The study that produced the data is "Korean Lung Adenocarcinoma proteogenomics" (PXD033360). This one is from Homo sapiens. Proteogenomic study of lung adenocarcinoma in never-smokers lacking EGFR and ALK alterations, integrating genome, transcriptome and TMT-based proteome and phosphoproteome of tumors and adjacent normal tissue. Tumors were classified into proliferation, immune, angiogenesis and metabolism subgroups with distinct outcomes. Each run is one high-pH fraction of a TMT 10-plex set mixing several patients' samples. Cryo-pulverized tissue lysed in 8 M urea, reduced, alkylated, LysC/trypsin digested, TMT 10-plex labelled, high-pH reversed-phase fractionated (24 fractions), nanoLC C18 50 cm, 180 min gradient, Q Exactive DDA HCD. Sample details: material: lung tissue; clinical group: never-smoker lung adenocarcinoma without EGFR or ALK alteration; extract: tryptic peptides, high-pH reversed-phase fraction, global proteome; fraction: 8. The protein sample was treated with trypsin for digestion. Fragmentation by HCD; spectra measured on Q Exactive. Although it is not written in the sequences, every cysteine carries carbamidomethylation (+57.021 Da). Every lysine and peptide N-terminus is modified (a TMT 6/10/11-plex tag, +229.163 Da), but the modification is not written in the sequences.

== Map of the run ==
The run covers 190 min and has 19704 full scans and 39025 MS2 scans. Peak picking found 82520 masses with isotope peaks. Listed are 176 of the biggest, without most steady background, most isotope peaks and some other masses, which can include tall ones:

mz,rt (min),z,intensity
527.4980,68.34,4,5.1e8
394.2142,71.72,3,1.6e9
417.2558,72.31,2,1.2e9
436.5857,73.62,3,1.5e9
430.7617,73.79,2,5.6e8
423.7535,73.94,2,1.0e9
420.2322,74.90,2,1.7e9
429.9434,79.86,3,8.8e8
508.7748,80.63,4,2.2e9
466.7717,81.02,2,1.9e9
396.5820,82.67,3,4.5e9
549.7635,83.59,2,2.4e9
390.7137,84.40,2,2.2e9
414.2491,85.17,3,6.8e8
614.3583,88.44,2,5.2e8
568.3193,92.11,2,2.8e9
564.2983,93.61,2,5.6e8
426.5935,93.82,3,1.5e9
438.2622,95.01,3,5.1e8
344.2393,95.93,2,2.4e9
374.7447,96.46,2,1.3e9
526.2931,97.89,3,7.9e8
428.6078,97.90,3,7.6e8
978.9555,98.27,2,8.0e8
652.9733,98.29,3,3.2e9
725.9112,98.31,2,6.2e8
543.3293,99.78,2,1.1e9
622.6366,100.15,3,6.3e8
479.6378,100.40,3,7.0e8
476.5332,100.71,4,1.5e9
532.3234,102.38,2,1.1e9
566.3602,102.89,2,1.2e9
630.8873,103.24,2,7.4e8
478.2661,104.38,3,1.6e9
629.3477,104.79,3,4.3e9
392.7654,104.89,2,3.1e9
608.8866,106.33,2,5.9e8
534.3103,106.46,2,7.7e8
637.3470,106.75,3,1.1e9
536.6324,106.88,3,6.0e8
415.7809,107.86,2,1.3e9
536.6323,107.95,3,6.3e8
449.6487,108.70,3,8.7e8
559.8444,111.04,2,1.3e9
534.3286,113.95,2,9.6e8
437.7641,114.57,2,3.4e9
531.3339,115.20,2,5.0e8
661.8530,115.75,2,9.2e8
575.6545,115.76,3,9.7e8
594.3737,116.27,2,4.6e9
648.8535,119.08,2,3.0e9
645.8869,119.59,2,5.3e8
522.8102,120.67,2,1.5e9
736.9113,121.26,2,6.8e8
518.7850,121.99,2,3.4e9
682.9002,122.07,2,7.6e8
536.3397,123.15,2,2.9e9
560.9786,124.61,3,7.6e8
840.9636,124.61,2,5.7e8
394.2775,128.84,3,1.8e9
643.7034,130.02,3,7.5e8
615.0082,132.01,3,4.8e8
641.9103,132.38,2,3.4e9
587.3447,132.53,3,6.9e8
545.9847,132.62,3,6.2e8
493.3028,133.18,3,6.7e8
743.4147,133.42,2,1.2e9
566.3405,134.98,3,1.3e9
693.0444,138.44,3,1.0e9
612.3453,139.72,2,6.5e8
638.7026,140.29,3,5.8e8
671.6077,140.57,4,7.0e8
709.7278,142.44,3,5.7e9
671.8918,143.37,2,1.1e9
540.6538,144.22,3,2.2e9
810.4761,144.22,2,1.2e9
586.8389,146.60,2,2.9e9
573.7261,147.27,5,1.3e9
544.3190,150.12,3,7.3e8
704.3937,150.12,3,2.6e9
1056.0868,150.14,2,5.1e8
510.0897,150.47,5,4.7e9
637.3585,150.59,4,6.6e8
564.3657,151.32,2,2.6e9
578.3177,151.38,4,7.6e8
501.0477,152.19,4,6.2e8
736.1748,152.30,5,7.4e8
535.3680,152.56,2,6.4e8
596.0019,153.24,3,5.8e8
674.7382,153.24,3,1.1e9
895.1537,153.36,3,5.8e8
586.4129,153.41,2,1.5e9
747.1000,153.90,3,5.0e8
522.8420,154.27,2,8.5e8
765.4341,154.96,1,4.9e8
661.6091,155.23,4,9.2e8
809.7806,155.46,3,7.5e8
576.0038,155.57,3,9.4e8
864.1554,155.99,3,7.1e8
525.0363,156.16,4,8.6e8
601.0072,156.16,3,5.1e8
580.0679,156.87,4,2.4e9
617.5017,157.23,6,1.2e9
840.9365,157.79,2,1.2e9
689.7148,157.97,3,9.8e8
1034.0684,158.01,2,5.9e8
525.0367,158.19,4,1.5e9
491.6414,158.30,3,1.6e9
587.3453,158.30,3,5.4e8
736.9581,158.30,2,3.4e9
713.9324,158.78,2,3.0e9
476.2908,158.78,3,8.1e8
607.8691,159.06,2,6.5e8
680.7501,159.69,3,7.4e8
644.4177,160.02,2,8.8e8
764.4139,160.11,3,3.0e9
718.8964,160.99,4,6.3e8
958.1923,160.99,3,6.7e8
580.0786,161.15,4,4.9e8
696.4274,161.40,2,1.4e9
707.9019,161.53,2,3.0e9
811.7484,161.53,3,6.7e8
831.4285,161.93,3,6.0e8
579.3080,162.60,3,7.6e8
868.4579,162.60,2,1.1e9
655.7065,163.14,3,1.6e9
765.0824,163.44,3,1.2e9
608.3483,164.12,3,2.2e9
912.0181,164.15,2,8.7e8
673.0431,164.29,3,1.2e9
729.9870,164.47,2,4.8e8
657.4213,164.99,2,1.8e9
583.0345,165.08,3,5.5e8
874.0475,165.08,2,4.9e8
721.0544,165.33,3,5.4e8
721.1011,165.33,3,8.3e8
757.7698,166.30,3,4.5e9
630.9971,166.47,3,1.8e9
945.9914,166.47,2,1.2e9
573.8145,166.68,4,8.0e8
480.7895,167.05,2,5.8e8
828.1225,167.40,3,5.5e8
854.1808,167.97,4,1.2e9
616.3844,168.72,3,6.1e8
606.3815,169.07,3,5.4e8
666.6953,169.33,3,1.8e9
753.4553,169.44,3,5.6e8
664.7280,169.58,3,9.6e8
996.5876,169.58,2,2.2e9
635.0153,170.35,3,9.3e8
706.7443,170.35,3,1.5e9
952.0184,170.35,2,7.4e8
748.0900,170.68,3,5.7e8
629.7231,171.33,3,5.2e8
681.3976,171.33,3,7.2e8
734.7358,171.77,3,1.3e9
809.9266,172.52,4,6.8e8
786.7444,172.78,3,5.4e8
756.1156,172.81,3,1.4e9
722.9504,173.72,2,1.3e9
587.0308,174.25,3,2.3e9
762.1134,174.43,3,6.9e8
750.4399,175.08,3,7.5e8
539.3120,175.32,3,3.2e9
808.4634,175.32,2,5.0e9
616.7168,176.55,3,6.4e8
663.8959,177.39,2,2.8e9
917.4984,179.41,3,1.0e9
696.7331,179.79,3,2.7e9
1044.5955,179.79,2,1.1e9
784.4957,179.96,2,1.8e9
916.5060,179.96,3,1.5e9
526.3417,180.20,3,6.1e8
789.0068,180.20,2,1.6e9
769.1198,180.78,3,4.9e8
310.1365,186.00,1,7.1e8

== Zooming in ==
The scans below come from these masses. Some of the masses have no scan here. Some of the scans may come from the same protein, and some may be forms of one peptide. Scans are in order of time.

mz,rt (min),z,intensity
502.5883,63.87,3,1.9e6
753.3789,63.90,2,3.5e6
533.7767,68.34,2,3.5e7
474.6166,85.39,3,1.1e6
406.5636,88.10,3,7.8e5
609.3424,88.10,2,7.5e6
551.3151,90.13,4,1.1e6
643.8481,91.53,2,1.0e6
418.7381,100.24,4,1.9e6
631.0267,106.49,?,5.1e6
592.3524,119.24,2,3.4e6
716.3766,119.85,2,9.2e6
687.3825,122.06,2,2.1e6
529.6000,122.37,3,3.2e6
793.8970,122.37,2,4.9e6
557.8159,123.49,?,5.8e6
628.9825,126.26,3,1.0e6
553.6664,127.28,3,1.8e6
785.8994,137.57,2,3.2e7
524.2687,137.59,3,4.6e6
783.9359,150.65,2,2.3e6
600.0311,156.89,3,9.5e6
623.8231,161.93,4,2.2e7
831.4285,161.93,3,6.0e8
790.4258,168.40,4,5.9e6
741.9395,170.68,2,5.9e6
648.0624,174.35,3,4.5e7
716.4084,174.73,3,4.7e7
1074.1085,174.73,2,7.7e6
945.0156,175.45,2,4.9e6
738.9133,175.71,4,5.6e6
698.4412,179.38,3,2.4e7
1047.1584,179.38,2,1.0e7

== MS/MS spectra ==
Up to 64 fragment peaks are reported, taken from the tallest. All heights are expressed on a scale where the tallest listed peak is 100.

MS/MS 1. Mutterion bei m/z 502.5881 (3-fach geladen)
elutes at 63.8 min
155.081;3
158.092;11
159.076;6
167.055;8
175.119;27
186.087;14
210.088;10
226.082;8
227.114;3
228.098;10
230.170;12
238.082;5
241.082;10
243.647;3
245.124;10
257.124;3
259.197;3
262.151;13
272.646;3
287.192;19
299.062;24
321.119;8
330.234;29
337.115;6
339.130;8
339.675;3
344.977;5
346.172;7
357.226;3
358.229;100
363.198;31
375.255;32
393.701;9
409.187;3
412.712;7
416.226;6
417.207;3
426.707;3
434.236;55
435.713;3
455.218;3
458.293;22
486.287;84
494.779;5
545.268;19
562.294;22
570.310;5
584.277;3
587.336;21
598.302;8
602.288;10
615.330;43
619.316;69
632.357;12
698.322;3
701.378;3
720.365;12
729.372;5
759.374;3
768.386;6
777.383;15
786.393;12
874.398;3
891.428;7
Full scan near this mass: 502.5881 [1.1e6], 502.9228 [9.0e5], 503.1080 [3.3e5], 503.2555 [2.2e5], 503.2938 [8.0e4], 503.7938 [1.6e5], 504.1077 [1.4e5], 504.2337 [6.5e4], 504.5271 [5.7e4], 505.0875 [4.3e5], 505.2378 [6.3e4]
Match: GAQENGTGQATSR
Probability correct: 99%
From: Hematopoietic progenitor cell antigen CD34 (CD34, P28906)
Labelled peaks:
  158.092 y1-NH3
  159.076 GT internal
  175.119 y1
  186.087 GQ internal
  230.170 intact tag
  245.124 y2-NH3
  257.124 GQA internal
  259.197 a1
  262.151 y2
  272.646 y5-H2O^2
  287.192 b1
  330.234 a2
  346.172 y3-NH3
  358.229 b2
  363.198 y3
  416.226 y4-H2O
  417.207 y4-NH3
  434.236 y4
  458.293 a3
  486.287 b3
  545.268 y5-NH3
  562.294 y5
  587.336 a4
  598.302 b4-NH3
  602.288 y6-NH3
  615.330 b4
  619.316 y6
  701.378 a5
  720.365 y7
  729.372 b5
  759.374 y8-H2O
  768.386 b6-H2O
  777.383 y8
  786.393 b6
  874.398 y9-NH3
  891.428 y9

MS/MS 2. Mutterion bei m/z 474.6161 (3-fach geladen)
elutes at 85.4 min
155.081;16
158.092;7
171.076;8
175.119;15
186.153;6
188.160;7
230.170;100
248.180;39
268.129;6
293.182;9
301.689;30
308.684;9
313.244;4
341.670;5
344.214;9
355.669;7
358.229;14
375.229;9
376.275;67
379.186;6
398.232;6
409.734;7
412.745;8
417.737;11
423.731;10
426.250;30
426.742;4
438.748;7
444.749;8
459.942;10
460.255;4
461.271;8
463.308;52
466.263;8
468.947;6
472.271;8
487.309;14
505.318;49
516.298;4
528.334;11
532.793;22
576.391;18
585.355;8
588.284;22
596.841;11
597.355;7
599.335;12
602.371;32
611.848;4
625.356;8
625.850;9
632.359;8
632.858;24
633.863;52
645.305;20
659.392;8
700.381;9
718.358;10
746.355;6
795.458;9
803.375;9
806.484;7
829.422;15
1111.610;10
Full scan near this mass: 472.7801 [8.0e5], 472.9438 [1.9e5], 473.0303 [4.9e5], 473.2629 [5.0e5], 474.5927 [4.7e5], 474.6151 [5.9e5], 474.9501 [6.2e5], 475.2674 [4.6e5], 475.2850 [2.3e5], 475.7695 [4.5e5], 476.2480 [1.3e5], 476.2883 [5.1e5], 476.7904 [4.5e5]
Match: TERTEISK
Probability correct: 99%
From: Filamin-C (FLNC, Q14315)
Labelled peaks:
  230.170 intact tag
  308.684 b3^2
  344.214 y4-H2O^2
  376.275 y1
  423.731 b5^2
  460.255 b2
  463.308 y2
  576.391 y3
  599.335 b3-NH3
  700.381 b4-NH3
  806.484 y5
  829.422 b5-NH3

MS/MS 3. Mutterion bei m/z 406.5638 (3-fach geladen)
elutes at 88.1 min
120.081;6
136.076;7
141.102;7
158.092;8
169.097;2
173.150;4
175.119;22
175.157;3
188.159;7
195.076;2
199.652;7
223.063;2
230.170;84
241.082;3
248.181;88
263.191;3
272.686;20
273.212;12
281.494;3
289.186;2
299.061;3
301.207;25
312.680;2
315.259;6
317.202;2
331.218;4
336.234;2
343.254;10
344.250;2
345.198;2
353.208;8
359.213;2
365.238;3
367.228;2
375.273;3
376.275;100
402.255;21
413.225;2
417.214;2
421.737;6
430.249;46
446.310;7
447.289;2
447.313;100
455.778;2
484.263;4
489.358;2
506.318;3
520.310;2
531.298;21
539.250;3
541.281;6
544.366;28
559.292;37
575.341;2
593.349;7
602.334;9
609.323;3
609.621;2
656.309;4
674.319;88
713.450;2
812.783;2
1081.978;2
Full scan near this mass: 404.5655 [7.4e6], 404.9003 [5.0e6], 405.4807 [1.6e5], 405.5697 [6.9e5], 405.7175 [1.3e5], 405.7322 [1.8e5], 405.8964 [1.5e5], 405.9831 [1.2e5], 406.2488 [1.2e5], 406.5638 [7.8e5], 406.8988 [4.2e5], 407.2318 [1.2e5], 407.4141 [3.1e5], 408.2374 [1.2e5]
Match: AEEDPAK
Probability correct: 95%
From: Phosphatidylinositol transfer protein alpha isoform (PITPNA, Q00169)
Labelled peaks:
  141.102 PA-CO internal
  169.097 PA internal
  230.170 intact tag
  272.686 y3^2
  273.212 a1
  301.207 b1
  376.275 y1
  402.255 a2
  430.249 b2
  447.313 y2
  531.298 a3
  541.281 b3-H2O
  544.366 y3
  559.292 b3
  656.309 b4-H2O
  674.319 b4

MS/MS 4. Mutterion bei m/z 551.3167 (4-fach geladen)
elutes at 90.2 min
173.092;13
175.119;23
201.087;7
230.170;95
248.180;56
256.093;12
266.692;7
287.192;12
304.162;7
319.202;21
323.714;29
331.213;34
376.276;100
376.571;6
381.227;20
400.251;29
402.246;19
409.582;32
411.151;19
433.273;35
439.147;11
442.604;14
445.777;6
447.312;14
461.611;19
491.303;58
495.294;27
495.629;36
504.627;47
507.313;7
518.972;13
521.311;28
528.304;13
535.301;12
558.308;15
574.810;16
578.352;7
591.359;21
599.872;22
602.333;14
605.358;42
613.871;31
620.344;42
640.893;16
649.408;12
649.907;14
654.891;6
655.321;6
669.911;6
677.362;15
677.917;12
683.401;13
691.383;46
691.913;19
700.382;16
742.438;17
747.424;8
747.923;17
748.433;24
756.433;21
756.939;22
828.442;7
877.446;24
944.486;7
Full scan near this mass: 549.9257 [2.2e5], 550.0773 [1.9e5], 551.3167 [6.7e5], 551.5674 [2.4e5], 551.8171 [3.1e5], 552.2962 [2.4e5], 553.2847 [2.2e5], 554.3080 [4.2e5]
Match: GPPRPRPAPAVGEAEDK
Probability correct: 99%
From: Y-box-binding protein 3 (YBX3, P16989)
Labelled peaks:
  173.092 EA-CO internal
  201.087 EA internal
  230.170 intact tag
  287.192 b1
  319.202 b4^2
  376.276 y1
  409.582 b10^3
  442.604 b11^3
  445.777 b6^2
  461.611 b12^3
  491.303 y2
  504.627 b13^3
  507.313 PRPR internal
  521.311 b8-NH3^2
  528.304 b14^3
  578.352 b9^2
  602.333 y3-H2O
  605.358 b10-NH3^2
  613.871 b10^2
  620.344 y3
  654.891 b11-NH3^2
  683.401 b12-NH3^2
  691.383 y4
  691.913 b12^2
  747.424 b13-H2O^2
  747.923 b13-NH3^2
  756.433 b13^2
  756.939 b13^2 iso1
  877.446 y6

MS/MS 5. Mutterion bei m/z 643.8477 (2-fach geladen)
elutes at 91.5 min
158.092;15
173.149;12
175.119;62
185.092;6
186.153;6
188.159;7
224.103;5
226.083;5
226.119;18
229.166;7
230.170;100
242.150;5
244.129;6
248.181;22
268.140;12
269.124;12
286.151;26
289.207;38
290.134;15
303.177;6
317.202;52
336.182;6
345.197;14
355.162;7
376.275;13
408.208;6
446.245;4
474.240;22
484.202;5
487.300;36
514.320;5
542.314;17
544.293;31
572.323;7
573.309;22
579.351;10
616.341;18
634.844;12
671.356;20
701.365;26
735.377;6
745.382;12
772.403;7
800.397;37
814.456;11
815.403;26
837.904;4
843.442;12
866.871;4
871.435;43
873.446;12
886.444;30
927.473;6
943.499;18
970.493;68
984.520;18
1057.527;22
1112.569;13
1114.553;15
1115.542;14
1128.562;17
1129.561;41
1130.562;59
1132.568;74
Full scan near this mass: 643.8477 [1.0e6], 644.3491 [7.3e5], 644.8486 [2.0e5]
Match: SPQEEALQR
Probability correct: 99%
From: Rho guanine nucleotide exchange factor 2 (ARHGEF2, Q92974)
Labelled peaks:
  158.092 y1-NH3
  175.119 y1
  230.170 intact tag
  286.151 y2-NH3
  289.207 a1
  303.177 y2
  317.202 b1
  355.162 PQE internal
  484.202 PQEE internal
  487.300 y4
  514.320 a3
  542.314 b3
  616.341 y5
  634.844 prec-H2O^2
  671.356 b4
  745.382 y6
  772.403 a5
  800.397 b5
  843.442 a6
  871.435 b6
  873.446 y7
  970.493 y8
  984.520 b7
  1112.569 b8
Probable second peptide in the scan: DEVQNAVQR, charge 2, m/z 644.35; its peaks: b2 474.240, b3 573.309, b4 701.365, y7 814.456, b5 815.403, b6 886.444, y8 943.499

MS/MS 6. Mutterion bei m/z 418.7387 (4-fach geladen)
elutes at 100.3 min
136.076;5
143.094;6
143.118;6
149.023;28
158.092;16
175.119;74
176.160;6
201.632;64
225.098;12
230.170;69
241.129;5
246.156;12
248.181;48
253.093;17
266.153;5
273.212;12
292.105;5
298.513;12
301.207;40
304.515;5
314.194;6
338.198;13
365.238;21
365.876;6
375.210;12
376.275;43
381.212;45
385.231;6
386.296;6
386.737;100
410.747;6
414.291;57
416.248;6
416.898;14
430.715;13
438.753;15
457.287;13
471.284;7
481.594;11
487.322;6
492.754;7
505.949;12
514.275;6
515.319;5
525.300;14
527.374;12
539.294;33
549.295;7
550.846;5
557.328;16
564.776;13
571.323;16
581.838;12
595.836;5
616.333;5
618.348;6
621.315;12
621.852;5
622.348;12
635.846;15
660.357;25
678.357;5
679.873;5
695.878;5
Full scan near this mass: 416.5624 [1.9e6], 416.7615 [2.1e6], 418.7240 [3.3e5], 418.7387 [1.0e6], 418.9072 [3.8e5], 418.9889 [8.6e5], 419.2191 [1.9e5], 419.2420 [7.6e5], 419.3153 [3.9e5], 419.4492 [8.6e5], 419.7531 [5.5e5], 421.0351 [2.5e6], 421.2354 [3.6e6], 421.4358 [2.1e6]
Match: ALLEREAEEARR
Probability correct: 99%
From: Rho guanine nucleotide exchange factor 2 (ARHGEF2, Q92974)
Labelled peaks:
  158.092 y1-NH3
  175.119 y1
  201.632 y3^2
  230.170 intact tag
  266.153 y4^2
  273.212 a1
  301.207 b1
  314.194 y2-NH3
  385.231 y3-NH3
  386.296 a2
  414.291 b2
  430.715 y7^2
  471.284 b6^2
  514.275 y4-NH3
  527.374 b3
  564.776 y9-NH3^2
  571.323 b8^2
  621.315 y10-NH3^2
  635.846 b9^2

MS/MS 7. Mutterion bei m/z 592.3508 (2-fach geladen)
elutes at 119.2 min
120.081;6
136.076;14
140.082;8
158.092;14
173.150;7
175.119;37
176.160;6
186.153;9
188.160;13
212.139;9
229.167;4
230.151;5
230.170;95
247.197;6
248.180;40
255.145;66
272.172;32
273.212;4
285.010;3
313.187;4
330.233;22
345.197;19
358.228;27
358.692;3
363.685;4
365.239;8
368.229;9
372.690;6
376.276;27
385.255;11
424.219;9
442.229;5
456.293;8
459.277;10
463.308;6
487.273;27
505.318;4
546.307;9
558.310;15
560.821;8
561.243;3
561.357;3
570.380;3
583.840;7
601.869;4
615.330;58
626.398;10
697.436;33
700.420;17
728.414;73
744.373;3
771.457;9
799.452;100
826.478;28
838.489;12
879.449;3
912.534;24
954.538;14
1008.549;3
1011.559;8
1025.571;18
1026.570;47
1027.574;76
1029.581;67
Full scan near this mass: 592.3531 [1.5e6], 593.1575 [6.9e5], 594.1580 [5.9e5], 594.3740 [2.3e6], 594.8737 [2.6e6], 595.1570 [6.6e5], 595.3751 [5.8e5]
Match: QEAGLALPR
Probability correct: 99%
From: Prolyl 3-hydroxylase 3 (P3H3, Q8IVL6)
Labelled peaks:
  158.092 y1-NH3
  175.119 y1
  230.170 intact tag
  255.145 y2-NH3
  272.172 y2
  313.187 AGLA internal
  330.233 a1
  358.228 b1
  368.229 y3-NH3
  385.255 y3
  456.293 y4
  459.277 a2
  487.273 b2
  558.310 b3
  583.840 prec-NH3^2
  615.330 b4
  626.398 y6
  697.436 y7
  700.420 a5
  728.414 b5
  771.457 a6
  799.452 b6
  826.478 y8
  912.534 b7

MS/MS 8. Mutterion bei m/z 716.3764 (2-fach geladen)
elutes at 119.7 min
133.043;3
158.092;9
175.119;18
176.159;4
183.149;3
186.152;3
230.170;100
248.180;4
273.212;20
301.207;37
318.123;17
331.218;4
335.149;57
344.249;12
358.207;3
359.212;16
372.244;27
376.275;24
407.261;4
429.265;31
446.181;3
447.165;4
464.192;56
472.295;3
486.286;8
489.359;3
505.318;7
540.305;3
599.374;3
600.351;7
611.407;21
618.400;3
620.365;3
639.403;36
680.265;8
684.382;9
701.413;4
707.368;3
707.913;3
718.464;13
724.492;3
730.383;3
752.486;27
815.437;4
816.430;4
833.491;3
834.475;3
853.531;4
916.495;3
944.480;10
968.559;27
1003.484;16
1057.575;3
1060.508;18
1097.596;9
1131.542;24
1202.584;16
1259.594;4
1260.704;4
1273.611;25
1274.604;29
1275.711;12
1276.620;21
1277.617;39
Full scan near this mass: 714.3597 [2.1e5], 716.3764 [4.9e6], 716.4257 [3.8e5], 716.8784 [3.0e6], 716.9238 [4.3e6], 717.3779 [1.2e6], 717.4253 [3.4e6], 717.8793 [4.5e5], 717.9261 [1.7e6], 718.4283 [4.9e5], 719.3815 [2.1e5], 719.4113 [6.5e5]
Match: AAGPLLTDECR
Probability correct: 99%
From: ADP-ribose glycohydrolase MACROD1 (MACROD1, Q9BQ69)
Labelled peaks:
  133.043 C(cam) immonium
  158.092 y1-NH3
  175.119 y1
  230.170 intact tag
  273.212 a1
  301.207 b1
  318.123 y2-NH3
  335.149 y2
  344.249 a2
  372.244 b2
  429.265 b3
  446.181 y3-H2O
  447.165 y3-NH3
  464.192 y3
  540.305 PLLTD internal
  611.407 a5
  639.403 b5
  680.265 y5
  707.368 prec-H2O^2
  724.492 a6
  752.486 b6
  853.531 b7
  968.559 b8
  1003.484 y8
  1060.508 y9
  1097.596 b9
  1131.542 y10
Probable second peptide in the scan: QQISELEK, charge 2, m/z 716.92; its peaks: y1 376.275, b2 486.286, y2 505.318, b3 599.374, y3 618.400, y5 834.475, b7 1057.575

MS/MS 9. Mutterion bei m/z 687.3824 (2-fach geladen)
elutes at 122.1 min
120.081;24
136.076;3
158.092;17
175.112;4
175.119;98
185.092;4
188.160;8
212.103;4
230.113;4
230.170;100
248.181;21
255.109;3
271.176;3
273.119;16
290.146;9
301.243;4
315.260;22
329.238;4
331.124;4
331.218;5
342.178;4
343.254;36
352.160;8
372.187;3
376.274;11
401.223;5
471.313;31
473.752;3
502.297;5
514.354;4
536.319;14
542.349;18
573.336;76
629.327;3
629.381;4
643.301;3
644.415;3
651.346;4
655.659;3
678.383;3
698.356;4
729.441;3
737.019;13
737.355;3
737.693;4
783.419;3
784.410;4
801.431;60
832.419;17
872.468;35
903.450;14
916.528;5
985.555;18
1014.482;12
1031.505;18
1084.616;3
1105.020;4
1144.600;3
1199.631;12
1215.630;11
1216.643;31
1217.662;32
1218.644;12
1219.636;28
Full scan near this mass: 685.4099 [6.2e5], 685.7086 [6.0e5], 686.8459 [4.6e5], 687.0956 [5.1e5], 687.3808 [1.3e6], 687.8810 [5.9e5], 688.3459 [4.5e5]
Match: LQASGDALVDR
Probability correct: 99%
From: Collectin-12 (COLEC12, Q5KU26)
Labelled peaks:
  158.092 y1-NH3
  175.119 y1
  230.170 intact tag
  273.119 y2-NH3
  290.146 y2
  315.260 a1
  331.124 ASGD internal
  343.254 b1
  372.187 y3-NH3
  471.313 b2
  502.297 y4
  514.354 a3
  542.349 b3
  573.336 y5
  629.381 b4
  678.383 prec-H2O^2
  783.419 b6-H2O
  784.410 b6-NH3
  801.431 b6
  832.419 y8
  872.468 b7
  903.450 y9
  985.555 b8
  1014.482 y10-NH3
  1031.505 y10
  1084.616 b9

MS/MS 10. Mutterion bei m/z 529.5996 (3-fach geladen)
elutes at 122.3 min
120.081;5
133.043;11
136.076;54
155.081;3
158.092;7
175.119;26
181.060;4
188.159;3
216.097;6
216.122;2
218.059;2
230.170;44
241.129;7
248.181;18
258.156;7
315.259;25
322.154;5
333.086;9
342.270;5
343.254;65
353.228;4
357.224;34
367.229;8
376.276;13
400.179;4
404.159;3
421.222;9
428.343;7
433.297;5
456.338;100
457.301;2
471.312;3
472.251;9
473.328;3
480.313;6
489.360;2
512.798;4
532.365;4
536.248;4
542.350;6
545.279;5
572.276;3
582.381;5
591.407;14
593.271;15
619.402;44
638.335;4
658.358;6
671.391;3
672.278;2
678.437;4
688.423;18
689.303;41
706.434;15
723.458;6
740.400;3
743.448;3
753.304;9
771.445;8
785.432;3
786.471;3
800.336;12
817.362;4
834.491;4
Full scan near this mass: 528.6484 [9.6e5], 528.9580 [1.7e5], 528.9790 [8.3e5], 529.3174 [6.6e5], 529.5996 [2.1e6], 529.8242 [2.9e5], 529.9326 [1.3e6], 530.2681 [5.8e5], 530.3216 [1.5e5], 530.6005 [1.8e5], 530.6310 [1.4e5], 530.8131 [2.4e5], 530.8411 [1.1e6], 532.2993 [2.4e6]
Match: ILYSQCGDVM[Oxidation]R
Probability correct: 99%
From: Myosin light polypeptide 6 (MYL6, P60660) (or a close relative)
Labelled peaks:
  133.043 C(cam) immonium
  136.076 Y immonium
  158.092 y1-NH3
  175.119 y1
  216.097 SQ internal
  218.059 CG internal
  230.170 intact tag
  258.156 y2-CH4SO
  315.259 a1
  322.154 y2
  333.086 CGD internal
  343.254 b1
  357.224 y3-CH4SO
  421.222 y3
  428.343 a2
  456.338 b2
  472.251 y4-CH4SO
  536.248 y4
  591.407 a3
  593.271 y5
  619.402 b3
  678.437 a4
  688.423 b4-H2O
  689.303 y6-CH4SO
  706.434 b4
  753.304 y6
  817.362 y7-CH4SO
  834.491 b5

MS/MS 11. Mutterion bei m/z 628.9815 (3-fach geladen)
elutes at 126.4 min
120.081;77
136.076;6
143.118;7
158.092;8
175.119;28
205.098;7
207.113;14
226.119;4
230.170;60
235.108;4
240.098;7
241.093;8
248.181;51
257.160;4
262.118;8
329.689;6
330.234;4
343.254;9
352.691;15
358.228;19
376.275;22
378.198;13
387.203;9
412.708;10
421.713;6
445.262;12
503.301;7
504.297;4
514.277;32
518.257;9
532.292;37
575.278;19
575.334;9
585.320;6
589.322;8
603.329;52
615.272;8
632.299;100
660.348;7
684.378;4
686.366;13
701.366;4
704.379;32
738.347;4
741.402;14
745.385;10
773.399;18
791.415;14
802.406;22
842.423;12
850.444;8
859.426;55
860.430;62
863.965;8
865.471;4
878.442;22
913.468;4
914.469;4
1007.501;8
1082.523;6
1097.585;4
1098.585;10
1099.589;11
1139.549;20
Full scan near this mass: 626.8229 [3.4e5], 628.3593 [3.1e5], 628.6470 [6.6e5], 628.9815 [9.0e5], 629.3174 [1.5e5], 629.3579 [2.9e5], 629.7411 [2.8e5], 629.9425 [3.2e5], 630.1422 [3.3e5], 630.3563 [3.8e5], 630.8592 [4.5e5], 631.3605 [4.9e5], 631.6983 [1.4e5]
Match: none found

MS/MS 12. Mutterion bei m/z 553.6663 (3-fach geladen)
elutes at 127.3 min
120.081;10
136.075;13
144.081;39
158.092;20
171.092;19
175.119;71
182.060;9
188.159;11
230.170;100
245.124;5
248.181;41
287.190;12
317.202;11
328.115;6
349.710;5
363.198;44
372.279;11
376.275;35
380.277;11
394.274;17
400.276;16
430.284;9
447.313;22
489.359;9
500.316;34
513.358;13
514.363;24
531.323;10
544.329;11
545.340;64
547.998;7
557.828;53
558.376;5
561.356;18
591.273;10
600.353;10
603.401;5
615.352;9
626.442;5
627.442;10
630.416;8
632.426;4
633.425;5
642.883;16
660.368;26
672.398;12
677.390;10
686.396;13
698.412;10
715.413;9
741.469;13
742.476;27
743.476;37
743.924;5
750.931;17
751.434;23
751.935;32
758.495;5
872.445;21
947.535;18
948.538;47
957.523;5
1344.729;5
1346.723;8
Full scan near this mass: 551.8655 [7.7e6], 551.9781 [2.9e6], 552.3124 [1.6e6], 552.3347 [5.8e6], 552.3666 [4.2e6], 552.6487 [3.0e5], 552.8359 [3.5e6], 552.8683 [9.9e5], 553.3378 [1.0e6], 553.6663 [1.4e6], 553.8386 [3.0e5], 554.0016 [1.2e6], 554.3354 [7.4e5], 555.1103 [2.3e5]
Match: SLKPDDLGSLR
Probability correct: 99%
From: Ras GTPase-activating protein 3 (RASA3, Q14644)
Labelled peaks:
  158.092 y1-NH3
  175.119 y1
  230.170 intact tag
  317.202 b1
  328.115 PDD internal
  394.274 b3^2
  430.284 b2
  500.316 b5^2
  545.340 y5
  557.828 b6^2
  615.352 y9^2
  642.883 b8^2
  660.368 y6
  677.390 b9-H2O^2
  686.396 b9^2
  872.445 y8
Probable second peptide in the scan: GLLLDTSR, charge 2, m/z 552.33; its peaks: y3 363.198, b2 400.276, b3 513.358, b4 626.442, b5 741.469

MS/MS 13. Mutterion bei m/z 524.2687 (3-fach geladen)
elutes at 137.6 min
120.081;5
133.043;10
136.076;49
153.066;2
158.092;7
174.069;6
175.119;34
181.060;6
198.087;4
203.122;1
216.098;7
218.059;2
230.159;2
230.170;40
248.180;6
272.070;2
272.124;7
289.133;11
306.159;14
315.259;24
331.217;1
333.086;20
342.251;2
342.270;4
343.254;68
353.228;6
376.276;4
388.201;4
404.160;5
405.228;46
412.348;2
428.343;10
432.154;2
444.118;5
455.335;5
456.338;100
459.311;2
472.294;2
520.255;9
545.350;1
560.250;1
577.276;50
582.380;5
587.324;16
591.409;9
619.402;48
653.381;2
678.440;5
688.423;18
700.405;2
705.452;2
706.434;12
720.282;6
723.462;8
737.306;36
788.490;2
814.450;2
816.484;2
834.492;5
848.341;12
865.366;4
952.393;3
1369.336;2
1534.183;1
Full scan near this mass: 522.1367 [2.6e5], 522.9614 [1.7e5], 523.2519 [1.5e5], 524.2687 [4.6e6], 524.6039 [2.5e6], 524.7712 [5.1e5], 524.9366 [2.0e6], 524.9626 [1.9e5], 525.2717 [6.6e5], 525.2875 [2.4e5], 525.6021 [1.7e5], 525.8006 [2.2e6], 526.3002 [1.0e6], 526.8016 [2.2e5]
Compared with scan 10, the neutral mass is about 15.99 Da lighter. Recurring here: scan 10's b1, b2, b3, b4, b5 and y1. Moved by the same mass: scan 10's y2 to 306.159, y3 to 405.228, y4 to 520.255, y5 to 577.276, y6 to 737.306.
Match: ILYSQCGDVMR
Probability correct: 99%
From: Myosin light polypeptide 6 (MYL6, P60660) (or a close relative)
Labelled peaks:
  133.043 C(cam) immonium
  136.076 Y immonium
  158.092 y1-NH3
  175.119 y1
  198.087 SQ-H2O internal
  216.098 SQ internal
  218.059 CG internal
  230.170 intact tag
  272.124 GDV internal
  289.133 y2-NH3
  306.159 y2
  315.259 a1
  333.086 CGD internal
  343.254 b1
  388.201 y3-NH3
  405.228 y3
  428.343 a2
  432.154 CGDV internal
  456.338 b2
  520.255 y4
  560.250 y5-NH3
  577.276 y5
  591.409 a3
  619.402 b3
  678.440 a4
  688.423 b4-H2O
  706.434 b4
  720.282 y6-NH3
  737.306 y6
  816.484 b5-H2O
  834.492 b5
  848.341 y7-NH3
  865.366 y7
  952.393 y8

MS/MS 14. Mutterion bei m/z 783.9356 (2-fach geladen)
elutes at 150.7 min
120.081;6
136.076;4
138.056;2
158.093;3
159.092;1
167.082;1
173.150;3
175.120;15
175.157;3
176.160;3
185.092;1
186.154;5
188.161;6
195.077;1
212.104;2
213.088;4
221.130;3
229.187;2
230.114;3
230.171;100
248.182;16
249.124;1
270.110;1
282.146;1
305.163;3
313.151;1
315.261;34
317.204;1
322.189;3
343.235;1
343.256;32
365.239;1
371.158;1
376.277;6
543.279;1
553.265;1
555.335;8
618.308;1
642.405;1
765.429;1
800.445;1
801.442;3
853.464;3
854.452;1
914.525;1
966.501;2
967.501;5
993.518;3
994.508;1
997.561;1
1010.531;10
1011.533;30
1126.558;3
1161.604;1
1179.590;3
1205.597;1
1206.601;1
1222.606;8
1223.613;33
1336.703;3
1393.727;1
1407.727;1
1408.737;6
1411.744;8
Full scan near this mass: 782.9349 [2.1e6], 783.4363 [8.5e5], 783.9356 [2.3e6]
Match: none found

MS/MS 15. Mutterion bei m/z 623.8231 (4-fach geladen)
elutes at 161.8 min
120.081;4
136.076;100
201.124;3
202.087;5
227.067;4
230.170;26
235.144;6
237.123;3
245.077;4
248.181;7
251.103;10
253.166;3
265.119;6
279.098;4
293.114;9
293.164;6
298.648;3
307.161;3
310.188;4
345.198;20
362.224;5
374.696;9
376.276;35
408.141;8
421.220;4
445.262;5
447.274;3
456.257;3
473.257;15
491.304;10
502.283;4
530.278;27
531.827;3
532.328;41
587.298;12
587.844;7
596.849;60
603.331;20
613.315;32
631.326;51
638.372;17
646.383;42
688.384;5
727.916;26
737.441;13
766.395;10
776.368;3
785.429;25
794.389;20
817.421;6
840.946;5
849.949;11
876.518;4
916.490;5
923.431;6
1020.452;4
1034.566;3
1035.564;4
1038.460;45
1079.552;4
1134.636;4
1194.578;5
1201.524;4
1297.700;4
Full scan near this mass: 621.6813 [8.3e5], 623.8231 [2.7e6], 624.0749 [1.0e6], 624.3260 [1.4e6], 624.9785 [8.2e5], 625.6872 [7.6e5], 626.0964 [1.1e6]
Match: DQGTYEDYVEGLRVFDK
Probability correct: 99%
From: Myosin light polypeptide 6 (MYL6, P60660)
Labelled peaks:
  120.081 F immonium
  136.076 Y immonium
  227.067 ED-H2O internal
  230.170 intact tag
  237.123 TY-CO internal
  245.077 ED internal
  251.103 DY-CO internal
  265.119 TY internal
  279.098 DY internal
  293.114 YE internal
  345.198 b1
  376.276 y1
  408.141 YED internal
  445.262 a2
  447.274 y5^2
  456.257 EGLR internal
  473.257 b2
  491.304 y2
  502.283 a3
  530.278 b3
  532.328 y7^2
  587.844 y8-H2O^2
  596.849 y8^2
  603.331 a4
  613.315 b4-H2O
  631.326 b4
  638.372 y3
  646.383 y9^2
  727.916 y10^2
  737.441 y4
  766.395 a5
  785.429 y11^2
  794.389 b5
  840.946 y12-H2O^2
  849.949 y12^2
  876.518 y5-NH3
  923.431 b6
  1020.452 b7-H2O
  1038.460 b7
  1201.524 b8

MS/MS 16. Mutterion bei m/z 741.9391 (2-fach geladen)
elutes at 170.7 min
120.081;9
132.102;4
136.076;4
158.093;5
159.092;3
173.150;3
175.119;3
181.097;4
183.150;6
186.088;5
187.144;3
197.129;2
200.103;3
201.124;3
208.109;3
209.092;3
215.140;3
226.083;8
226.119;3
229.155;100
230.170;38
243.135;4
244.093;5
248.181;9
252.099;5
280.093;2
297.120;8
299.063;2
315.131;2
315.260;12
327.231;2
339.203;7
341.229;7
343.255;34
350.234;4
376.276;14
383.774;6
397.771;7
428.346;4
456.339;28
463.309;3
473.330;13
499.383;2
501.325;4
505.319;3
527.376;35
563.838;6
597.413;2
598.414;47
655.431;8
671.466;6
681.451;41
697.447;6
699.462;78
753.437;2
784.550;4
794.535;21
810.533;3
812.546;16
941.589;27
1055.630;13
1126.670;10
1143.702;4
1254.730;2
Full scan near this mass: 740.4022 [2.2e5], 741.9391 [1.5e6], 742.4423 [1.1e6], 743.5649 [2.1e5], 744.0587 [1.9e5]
Match: IIAATIENAQPI
Probability correct: 99%
From: Keratin, type I cytoskeletal 16 (KRT16, P08779) (or a close relative), a common contaminant
Labelled peaks:
  132.102 y1
  158.093 NA-CO internal
  186.088 NA internal
  187.144 TI-CO internal
  197.129 TI-H2O internal
  200.103 AQ internal
  215.140 TI internal
  226.083 EN-H2O internal
  226.119 QP internal
  229.155 y2
  230.170 intact tag
  243.135 IE internal
  244.093 EN internal
  297.120 ENA-H2O internal
  315.131 ENA internal
  315.260 a1
  339.203 y3-H2O
  343.255 b1
  428.346 a2
  456.339 b2
  499.383 a3
  527.376 b3
  598.414 b4
  671.466 a5
  681.451 b5-H2O
  699.462 b5
  784.550 a6
  794.535 b6-H2O
  812.546 b6
  941.589 b7
  1055.630 b8
  1126.670 b9
  1254.730 b10

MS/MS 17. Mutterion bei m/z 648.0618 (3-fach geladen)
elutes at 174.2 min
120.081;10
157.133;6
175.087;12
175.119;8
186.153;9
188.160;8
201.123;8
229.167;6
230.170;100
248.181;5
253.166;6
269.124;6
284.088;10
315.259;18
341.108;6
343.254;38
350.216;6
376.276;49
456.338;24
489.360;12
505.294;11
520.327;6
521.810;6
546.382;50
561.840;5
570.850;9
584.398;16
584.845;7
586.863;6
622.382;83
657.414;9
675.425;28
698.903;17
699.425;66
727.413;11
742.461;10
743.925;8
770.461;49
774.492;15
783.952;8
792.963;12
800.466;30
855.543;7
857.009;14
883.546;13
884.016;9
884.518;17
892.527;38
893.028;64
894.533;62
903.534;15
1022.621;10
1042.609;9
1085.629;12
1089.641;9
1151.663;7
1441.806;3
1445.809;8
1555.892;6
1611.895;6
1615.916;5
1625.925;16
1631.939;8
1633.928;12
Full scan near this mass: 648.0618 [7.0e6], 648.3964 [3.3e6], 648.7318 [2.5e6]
Match: LLQDAIREVEGLK
Probability correct: 99%
From: Rho guanine nucleotide exchange factor 2 (ARHGEF2, Q92974)
Labelled peaks:
  230.170 intact tag
  315.259 a1
  343.254 b1
  376.276 y1
  456.338 b2
  489.360 y2
  520.327 b7^2
  521.810 y7-NH3^2
  546.382 y3
  584.398 b3
  584.845 b8^2
  586.863 y8^2
  622.382 y9^2
  657.414 y4-H2O
  675.425 y4
  698.903 b10^2
  699.425 b4
  727.413 b11^2
  742.461 a5
  743.925 y11^2
  770.461 b5
  774.492 y5
  783.952 b12^2
  800.466 y12^2
  883.546 b6
  903.534 y6
  1022.621 b7-NH3
  1042.609 y7-NH3
  1151.663 b8-NH3

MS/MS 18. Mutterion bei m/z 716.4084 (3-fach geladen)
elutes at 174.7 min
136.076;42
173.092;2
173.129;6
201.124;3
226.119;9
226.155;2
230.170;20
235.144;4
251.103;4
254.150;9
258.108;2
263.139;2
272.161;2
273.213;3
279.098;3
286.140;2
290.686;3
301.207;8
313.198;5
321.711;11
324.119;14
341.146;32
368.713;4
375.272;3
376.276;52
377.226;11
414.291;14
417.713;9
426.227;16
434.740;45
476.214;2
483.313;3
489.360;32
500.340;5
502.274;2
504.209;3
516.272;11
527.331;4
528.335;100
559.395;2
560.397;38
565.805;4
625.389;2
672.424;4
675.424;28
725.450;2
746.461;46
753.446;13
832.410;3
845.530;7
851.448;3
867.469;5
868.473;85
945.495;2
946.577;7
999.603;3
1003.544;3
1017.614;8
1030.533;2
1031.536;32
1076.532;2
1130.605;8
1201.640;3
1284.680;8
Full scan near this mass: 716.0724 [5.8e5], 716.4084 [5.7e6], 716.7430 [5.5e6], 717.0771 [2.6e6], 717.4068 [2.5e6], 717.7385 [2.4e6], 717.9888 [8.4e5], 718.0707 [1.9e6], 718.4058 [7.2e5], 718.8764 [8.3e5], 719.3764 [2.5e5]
Match: ALNPQDYVATVADALK
Probability correct: 99%
From: Solute carrier family 12 member 9 (SLC12A9, Q9BXP2)
Labelled peaks:
  136.076 Y immonium
  173.092 AT internal
  173.129 TV-CO internal
  201.124 TV internal
  226.119 PQ internal
  230.170 intact tag
  235.144 YV-CO internal
  251.103 DY-CO internal
  254.150 VAT-H2O internal
  258.108 ADA internal
  263.139 YV internal
  272.161 VAT internal
  273.213 a1
  279.098 DY internal
  286.140 VAD internal
  301.207 b1
  341.146 PQD internal
  376.276 y1
  414.291 b2
  489.360 y2
  500.340 a3
  504.209 PQDY internal
  528.335 b3
  560.397 y3
  625.389 b4
  675.424 y4
  725.450 a5
  746.461 y5
  753.446 b5
  845.530 y6
  851.448 b6-NH3
  867.469 y14^2
  868.473 b6
  946.577 y7
  999.603 y8-H2O
  1003.544 a7
  1017.614 y8
  1031.536 b7
  1130.605 b8
  1201.640 b9
  1284.680 b10-H2O

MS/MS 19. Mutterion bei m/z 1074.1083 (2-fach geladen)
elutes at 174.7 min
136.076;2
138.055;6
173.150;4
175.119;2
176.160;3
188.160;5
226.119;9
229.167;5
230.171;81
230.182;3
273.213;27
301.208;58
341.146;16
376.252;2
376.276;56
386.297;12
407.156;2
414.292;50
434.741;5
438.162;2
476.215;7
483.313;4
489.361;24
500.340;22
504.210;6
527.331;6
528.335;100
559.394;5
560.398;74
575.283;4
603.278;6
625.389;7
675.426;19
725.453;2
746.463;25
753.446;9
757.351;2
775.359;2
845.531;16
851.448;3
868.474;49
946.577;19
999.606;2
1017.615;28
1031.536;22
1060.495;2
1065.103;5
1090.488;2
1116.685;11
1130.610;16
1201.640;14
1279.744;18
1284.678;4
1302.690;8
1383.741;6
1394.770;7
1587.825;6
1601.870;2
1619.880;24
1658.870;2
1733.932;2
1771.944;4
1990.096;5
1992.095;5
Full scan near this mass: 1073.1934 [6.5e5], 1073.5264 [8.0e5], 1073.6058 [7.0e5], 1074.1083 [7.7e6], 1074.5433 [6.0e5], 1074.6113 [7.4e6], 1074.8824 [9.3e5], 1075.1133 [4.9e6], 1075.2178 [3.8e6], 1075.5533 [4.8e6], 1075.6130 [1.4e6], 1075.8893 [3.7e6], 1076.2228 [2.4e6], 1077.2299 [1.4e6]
Same neutral mass as scan 18, at another charge and at about the same time. The peaks in common include scan 18's y1, y2, y3, y4, y5, y6, y7 and y8.
Match: ALNPQDYVATVADALK
Probability correct: 99%
From: Solute carrier family 12 member 9 (SLC12A9, Q9BXP2)
Labelled peaks:
  136.076 Y immonium
  226.119 PQ internal
  230.171 intact tag
  273.213 a1
  301.208 b1
  341.146 PQD internal
  376.276 y1
  386.297 a2
  407.156 QDY internal
  414.292 b2
  489.361 y2
  500.340 a3
  504.210 PQDY internal
  528.335 b3
  560.398 y3
  603.278 PQDYV internal
  625.389 b4
  675.426 y4
  725.453 a5
  746.463 y5
  753.446 b5
  845.531 y6
  851.448 b6-NH3
  868.474 b6
  946.577 y7
  999.606 y8-H2O
  1017.615 y8
  1031.536 b7
  1065.103 prec-H2O^2
  1116.685 y9
  1130.610 b8
  1201.640 b9
  1279.744 y10
  1284.678 b10-H2O
  1302.690 b10
  1383.741 b11-H2O
  1394.770 y11
  1587.825 b13
  1601.870 y13-H2O
  1619.880 y13
  1658.870 b14
  1733.932 y14
  1771.944 b15

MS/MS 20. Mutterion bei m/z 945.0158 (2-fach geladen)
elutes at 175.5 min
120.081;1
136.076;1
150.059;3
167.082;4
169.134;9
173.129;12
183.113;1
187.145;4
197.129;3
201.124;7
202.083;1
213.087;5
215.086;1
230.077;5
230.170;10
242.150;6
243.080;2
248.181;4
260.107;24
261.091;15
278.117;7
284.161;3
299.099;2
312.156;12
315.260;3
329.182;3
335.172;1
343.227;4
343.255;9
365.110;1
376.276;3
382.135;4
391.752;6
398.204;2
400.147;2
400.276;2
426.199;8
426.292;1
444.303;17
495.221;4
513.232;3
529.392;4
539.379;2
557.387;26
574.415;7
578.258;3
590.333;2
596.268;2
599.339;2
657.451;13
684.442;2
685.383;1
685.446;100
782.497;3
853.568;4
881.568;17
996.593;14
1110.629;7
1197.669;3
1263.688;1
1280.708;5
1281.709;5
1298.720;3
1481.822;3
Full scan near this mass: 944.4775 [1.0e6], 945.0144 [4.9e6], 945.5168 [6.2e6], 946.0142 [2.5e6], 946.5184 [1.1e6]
Match: LTLQPVDNSTISLQM
Probability correct: 99%
From: Calponin-3 (CNN3, Q15417)
Labelled peaks:
  150.059 y1
  169.134 PV-CO internal
  173.129 IS-CO internal
  183.113 IS-H2O internal
  197.129 PV internal
  201.124 IS internal
  202.083 NS internal
  230.077 DN internal
  230.170 intact tag
  242.150 LQ internal
  260.107 y2-H2O
  261.091 y2-NH3
  278.117 y2
  312.156 PVD internal
  315.260 a1
  329.182 SLQ internal
  343.255 b1
  426.199 PVDN internal
  426.292 b2-H2O
  444.303 b2
  513.232 PVDNS internal
  529.392 a3
  539.379 b3-H2O
  557.387 b3
  657.451 a4
  685.446 b4
  782.497 b5
  853.568 a6
  881.568 b6
  996.593 b7
  1110.629 b8
  1197.669 b9
  1280.708 b10-H2O
  1281.709 b10-H2O iso1
  1298.720 b10

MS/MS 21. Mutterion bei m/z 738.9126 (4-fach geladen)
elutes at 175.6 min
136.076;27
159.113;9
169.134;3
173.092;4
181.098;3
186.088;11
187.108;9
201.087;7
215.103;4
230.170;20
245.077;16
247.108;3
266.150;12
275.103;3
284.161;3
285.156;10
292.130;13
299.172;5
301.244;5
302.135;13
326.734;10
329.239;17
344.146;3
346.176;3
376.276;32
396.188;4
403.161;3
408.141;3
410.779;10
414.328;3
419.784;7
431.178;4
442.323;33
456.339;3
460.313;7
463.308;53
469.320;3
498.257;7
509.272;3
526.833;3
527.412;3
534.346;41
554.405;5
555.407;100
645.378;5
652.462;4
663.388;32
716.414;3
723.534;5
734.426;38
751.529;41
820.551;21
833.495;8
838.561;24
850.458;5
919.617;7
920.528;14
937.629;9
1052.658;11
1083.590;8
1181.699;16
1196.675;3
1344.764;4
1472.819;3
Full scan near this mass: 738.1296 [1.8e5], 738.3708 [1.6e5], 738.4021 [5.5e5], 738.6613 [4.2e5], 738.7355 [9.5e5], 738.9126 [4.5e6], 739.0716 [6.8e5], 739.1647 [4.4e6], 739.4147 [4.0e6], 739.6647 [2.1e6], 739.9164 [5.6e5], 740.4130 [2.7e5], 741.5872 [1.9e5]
Match: VILPVSVDEYQVGQLYSVAEASK
Probability correct: 99%
From: Phosphatidylinositol transfer protein alpha isoform (PITPNA, Q00169)
Labelled peaks:
  136.076 Y immonium
  159.113 VS-CO internal
  173.092 AE-CO internal
  186.088 GQ internal
  187.108 VS internal
  201.087 AE internal
  215.103 VD internal
  230.170 intact tag
  245.077 DE internal
  266.150 PVS-H2O internal
  284.161 PVS internal
  285.156 QVG internal
  292.130 YQ internal
  299.172 GQL internal
  301.244 a1
  302.135 SVD internal
  329.239 b1
  344.146 VDE internal
  376.276 y1
  408.141 DEY internal
  414.328 a2
  431.178 SVDE internal
  442.323 b2
  463.308 y2
  498.257 PVSVD internal
  527.412 a3
  534.346 y3
  555.407 b3
  645.378 y4-H2O
  652.462 b4
  663.388 y4
  716.414 y5-H2O
  723.534 a5
  734.426 y5
  751.529 b5
  820.551 b6-H2O
  833.495 y6
  838.561 b6
  919.617 b7-H2O
  920.528 y7
  937.629 b7
  1052.658 b8
  1083.590 y8
  1181.699 b9
  1196.675 y9
  1344.764 b10
  1472.819 b11

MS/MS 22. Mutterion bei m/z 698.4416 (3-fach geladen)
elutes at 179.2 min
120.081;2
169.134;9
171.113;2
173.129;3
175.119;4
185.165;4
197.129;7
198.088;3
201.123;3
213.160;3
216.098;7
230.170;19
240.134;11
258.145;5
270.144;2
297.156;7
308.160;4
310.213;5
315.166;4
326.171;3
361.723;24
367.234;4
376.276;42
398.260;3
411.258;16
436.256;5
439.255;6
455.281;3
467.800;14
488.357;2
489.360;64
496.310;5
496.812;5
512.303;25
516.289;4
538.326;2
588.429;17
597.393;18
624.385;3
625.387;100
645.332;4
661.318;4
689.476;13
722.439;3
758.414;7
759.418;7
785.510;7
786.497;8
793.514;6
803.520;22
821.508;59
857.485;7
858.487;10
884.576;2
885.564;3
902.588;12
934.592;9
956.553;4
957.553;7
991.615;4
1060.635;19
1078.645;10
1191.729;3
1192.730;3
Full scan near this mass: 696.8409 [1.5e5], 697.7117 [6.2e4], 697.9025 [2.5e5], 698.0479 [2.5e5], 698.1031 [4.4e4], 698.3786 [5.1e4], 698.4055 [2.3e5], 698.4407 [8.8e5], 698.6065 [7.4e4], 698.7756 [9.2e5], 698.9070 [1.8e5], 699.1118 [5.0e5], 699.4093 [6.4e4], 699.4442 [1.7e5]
Match: PAGGIPVLGSLVNTVLK
Probability correct: 99%
From: BPI fold-containing family B member 1 (BPIFB1, Q8TDL5)
Labelled peaks:
  169.134 PV-CO internal
  171.113 GI internal
  173.129 SL-CO internal
  185.165 VL-CO internal
  197.129 PV internal
  198.088 NT-H2O internal
  201.123 SL internal
  213.160 VL internal
  216.098 NT internal
  230.170 intact tag
  240.134 LGS-H2O internal
  258.145 LGS internal
  297.156 VNT-H2O internal
  310.213 IPV internal
  315.166 VNT internal
  367.234 GIPV internal
  376.276 y1
  398.260 b2
  455.281 b3
  489.360 y2
  512.303 b4
  588.429 y3
  597.393 a5
  625.387 b5
  689.476 y4
  722.439 b6
  785.510 y5-H2O
  786.497 y5-NH3
  793.514 a7
  803.520 y5
  821.508 b7
  884.576 y6-H2O
  885.564 y6-NH3
  902.588 y6
  934.592 b8
  991.615 b9
  1060.635 b10-H2O
  1078.645 b10
  1191.729 b11
  1192.730 b11 iso1

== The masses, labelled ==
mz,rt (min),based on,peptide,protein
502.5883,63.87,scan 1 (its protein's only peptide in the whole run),GAQENGTGQATSR,CD34 (rests on one peptide)
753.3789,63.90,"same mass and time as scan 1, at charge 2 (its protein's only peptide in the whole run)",GAQENGTGQATSR,CD34 (rests on one peptide)
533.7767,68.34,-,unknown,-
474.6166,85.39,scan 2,TERTEISK,FLNC
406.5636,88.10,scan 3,AEEDPAK,PITPNA
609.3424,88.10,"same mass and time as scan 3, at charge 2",AEEDPAK,PITPNA
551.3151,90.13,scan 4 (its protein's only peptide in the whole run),GPPRPRPAPAVGEAEDK,YBX3 (rests on one peptide)
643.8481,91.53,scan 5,SPQEEALQR,ARHGEF2
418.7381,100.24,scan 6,ALLEREAEEARR,ARHGEF2
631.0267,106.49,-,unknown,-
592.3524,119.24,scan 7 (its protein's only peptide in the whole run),QEAGLALPR,P3H3 (rests on one peptide)
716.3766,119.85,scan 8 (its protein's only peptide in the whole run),AAGPLLTDECR,MACROD1 (rests on one peptide)
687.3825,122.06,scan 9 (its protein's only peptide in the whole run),LQASGDALVDR,COLEC12 (rests on one peptide)
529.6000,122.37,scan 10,ILYSQCGDVM[Oxidation]R,MYL6 (or a close relative)
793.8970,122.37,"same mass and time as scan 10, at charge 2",ILYSQCGDVM[Oxidation]R,MYL6 (or a close relative)
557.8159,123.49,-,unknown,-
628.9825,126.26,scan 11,unknown,-
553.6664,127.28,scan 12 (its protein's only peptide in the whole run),SLKPDDLGSLR,RASA3 (rests on one peptide)
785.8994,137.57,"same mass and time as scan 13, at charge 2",ILYSQCGDVMR,MYL6 (or a close relative)
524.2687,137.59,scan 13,ILYSQCGDVMR,MYL6 (or a close relative)
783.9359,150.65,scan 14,unknown,-
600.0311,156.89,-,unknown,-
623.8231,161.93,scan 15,DQGTYEDYVEGLRVFDK,MYL6
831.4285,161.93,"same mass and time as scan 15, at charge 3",DQGTYEDYVEGLRVFDK,MYL6
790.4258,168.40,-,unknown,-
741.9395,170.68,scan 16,IIAATIENAQPI,"KRT16 (or a close relative), a contaminant"
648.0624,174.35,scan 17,LLQDAIREVEGLK,ARHGEF2
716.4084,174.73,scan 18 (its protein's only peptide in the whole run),ALNPQDYVATVADALK,SLC12A9 (rests on one peptide)
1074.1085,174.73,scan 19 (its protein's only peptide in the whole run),ALNPQDYVATVADALK,SLC12A9 (rests on one peptide)
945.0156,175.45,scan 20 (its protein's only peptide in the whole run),LTLQPVDNSTISLQM,CNN3 (rests on one peptide)
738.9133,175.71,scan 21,VILPVSVDEYQVGQLYSVAEASK,PITPNA
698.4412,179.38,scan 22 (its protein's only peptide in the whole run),PAGGIPVLGSLVNTVLK,BPIFB1 (rests on one peptide)
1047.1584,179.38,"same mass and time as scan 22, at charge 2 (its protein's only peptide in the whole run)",PAGGIPVLGSLVNTVLK,BPIFB1 (rests on one peptide)

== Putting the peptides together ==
- Scans 3 and 21: 2 peptides of Phosphatidylinositol transfer protein alpha isoform (PITPNA, Q00169). These scans cover residues 9-31 and 156-162 of its 270 residues.
- Scans 5, 6 and 17: 3 peptides of Rho guanine nucleotide exchange factor 2 (ARHGEF2, Q92974). These scans cover residues 654-666, 733-741 and 847-858 of its 986 residues.
- Scans 10, 13 and 15: 2 peptides of Myosin light polypeptide 6 (MYL6, P60660). These scans cover residues 27-37 and 82-98 of its 151 residues. 1 of the peptides could also come from a close relative.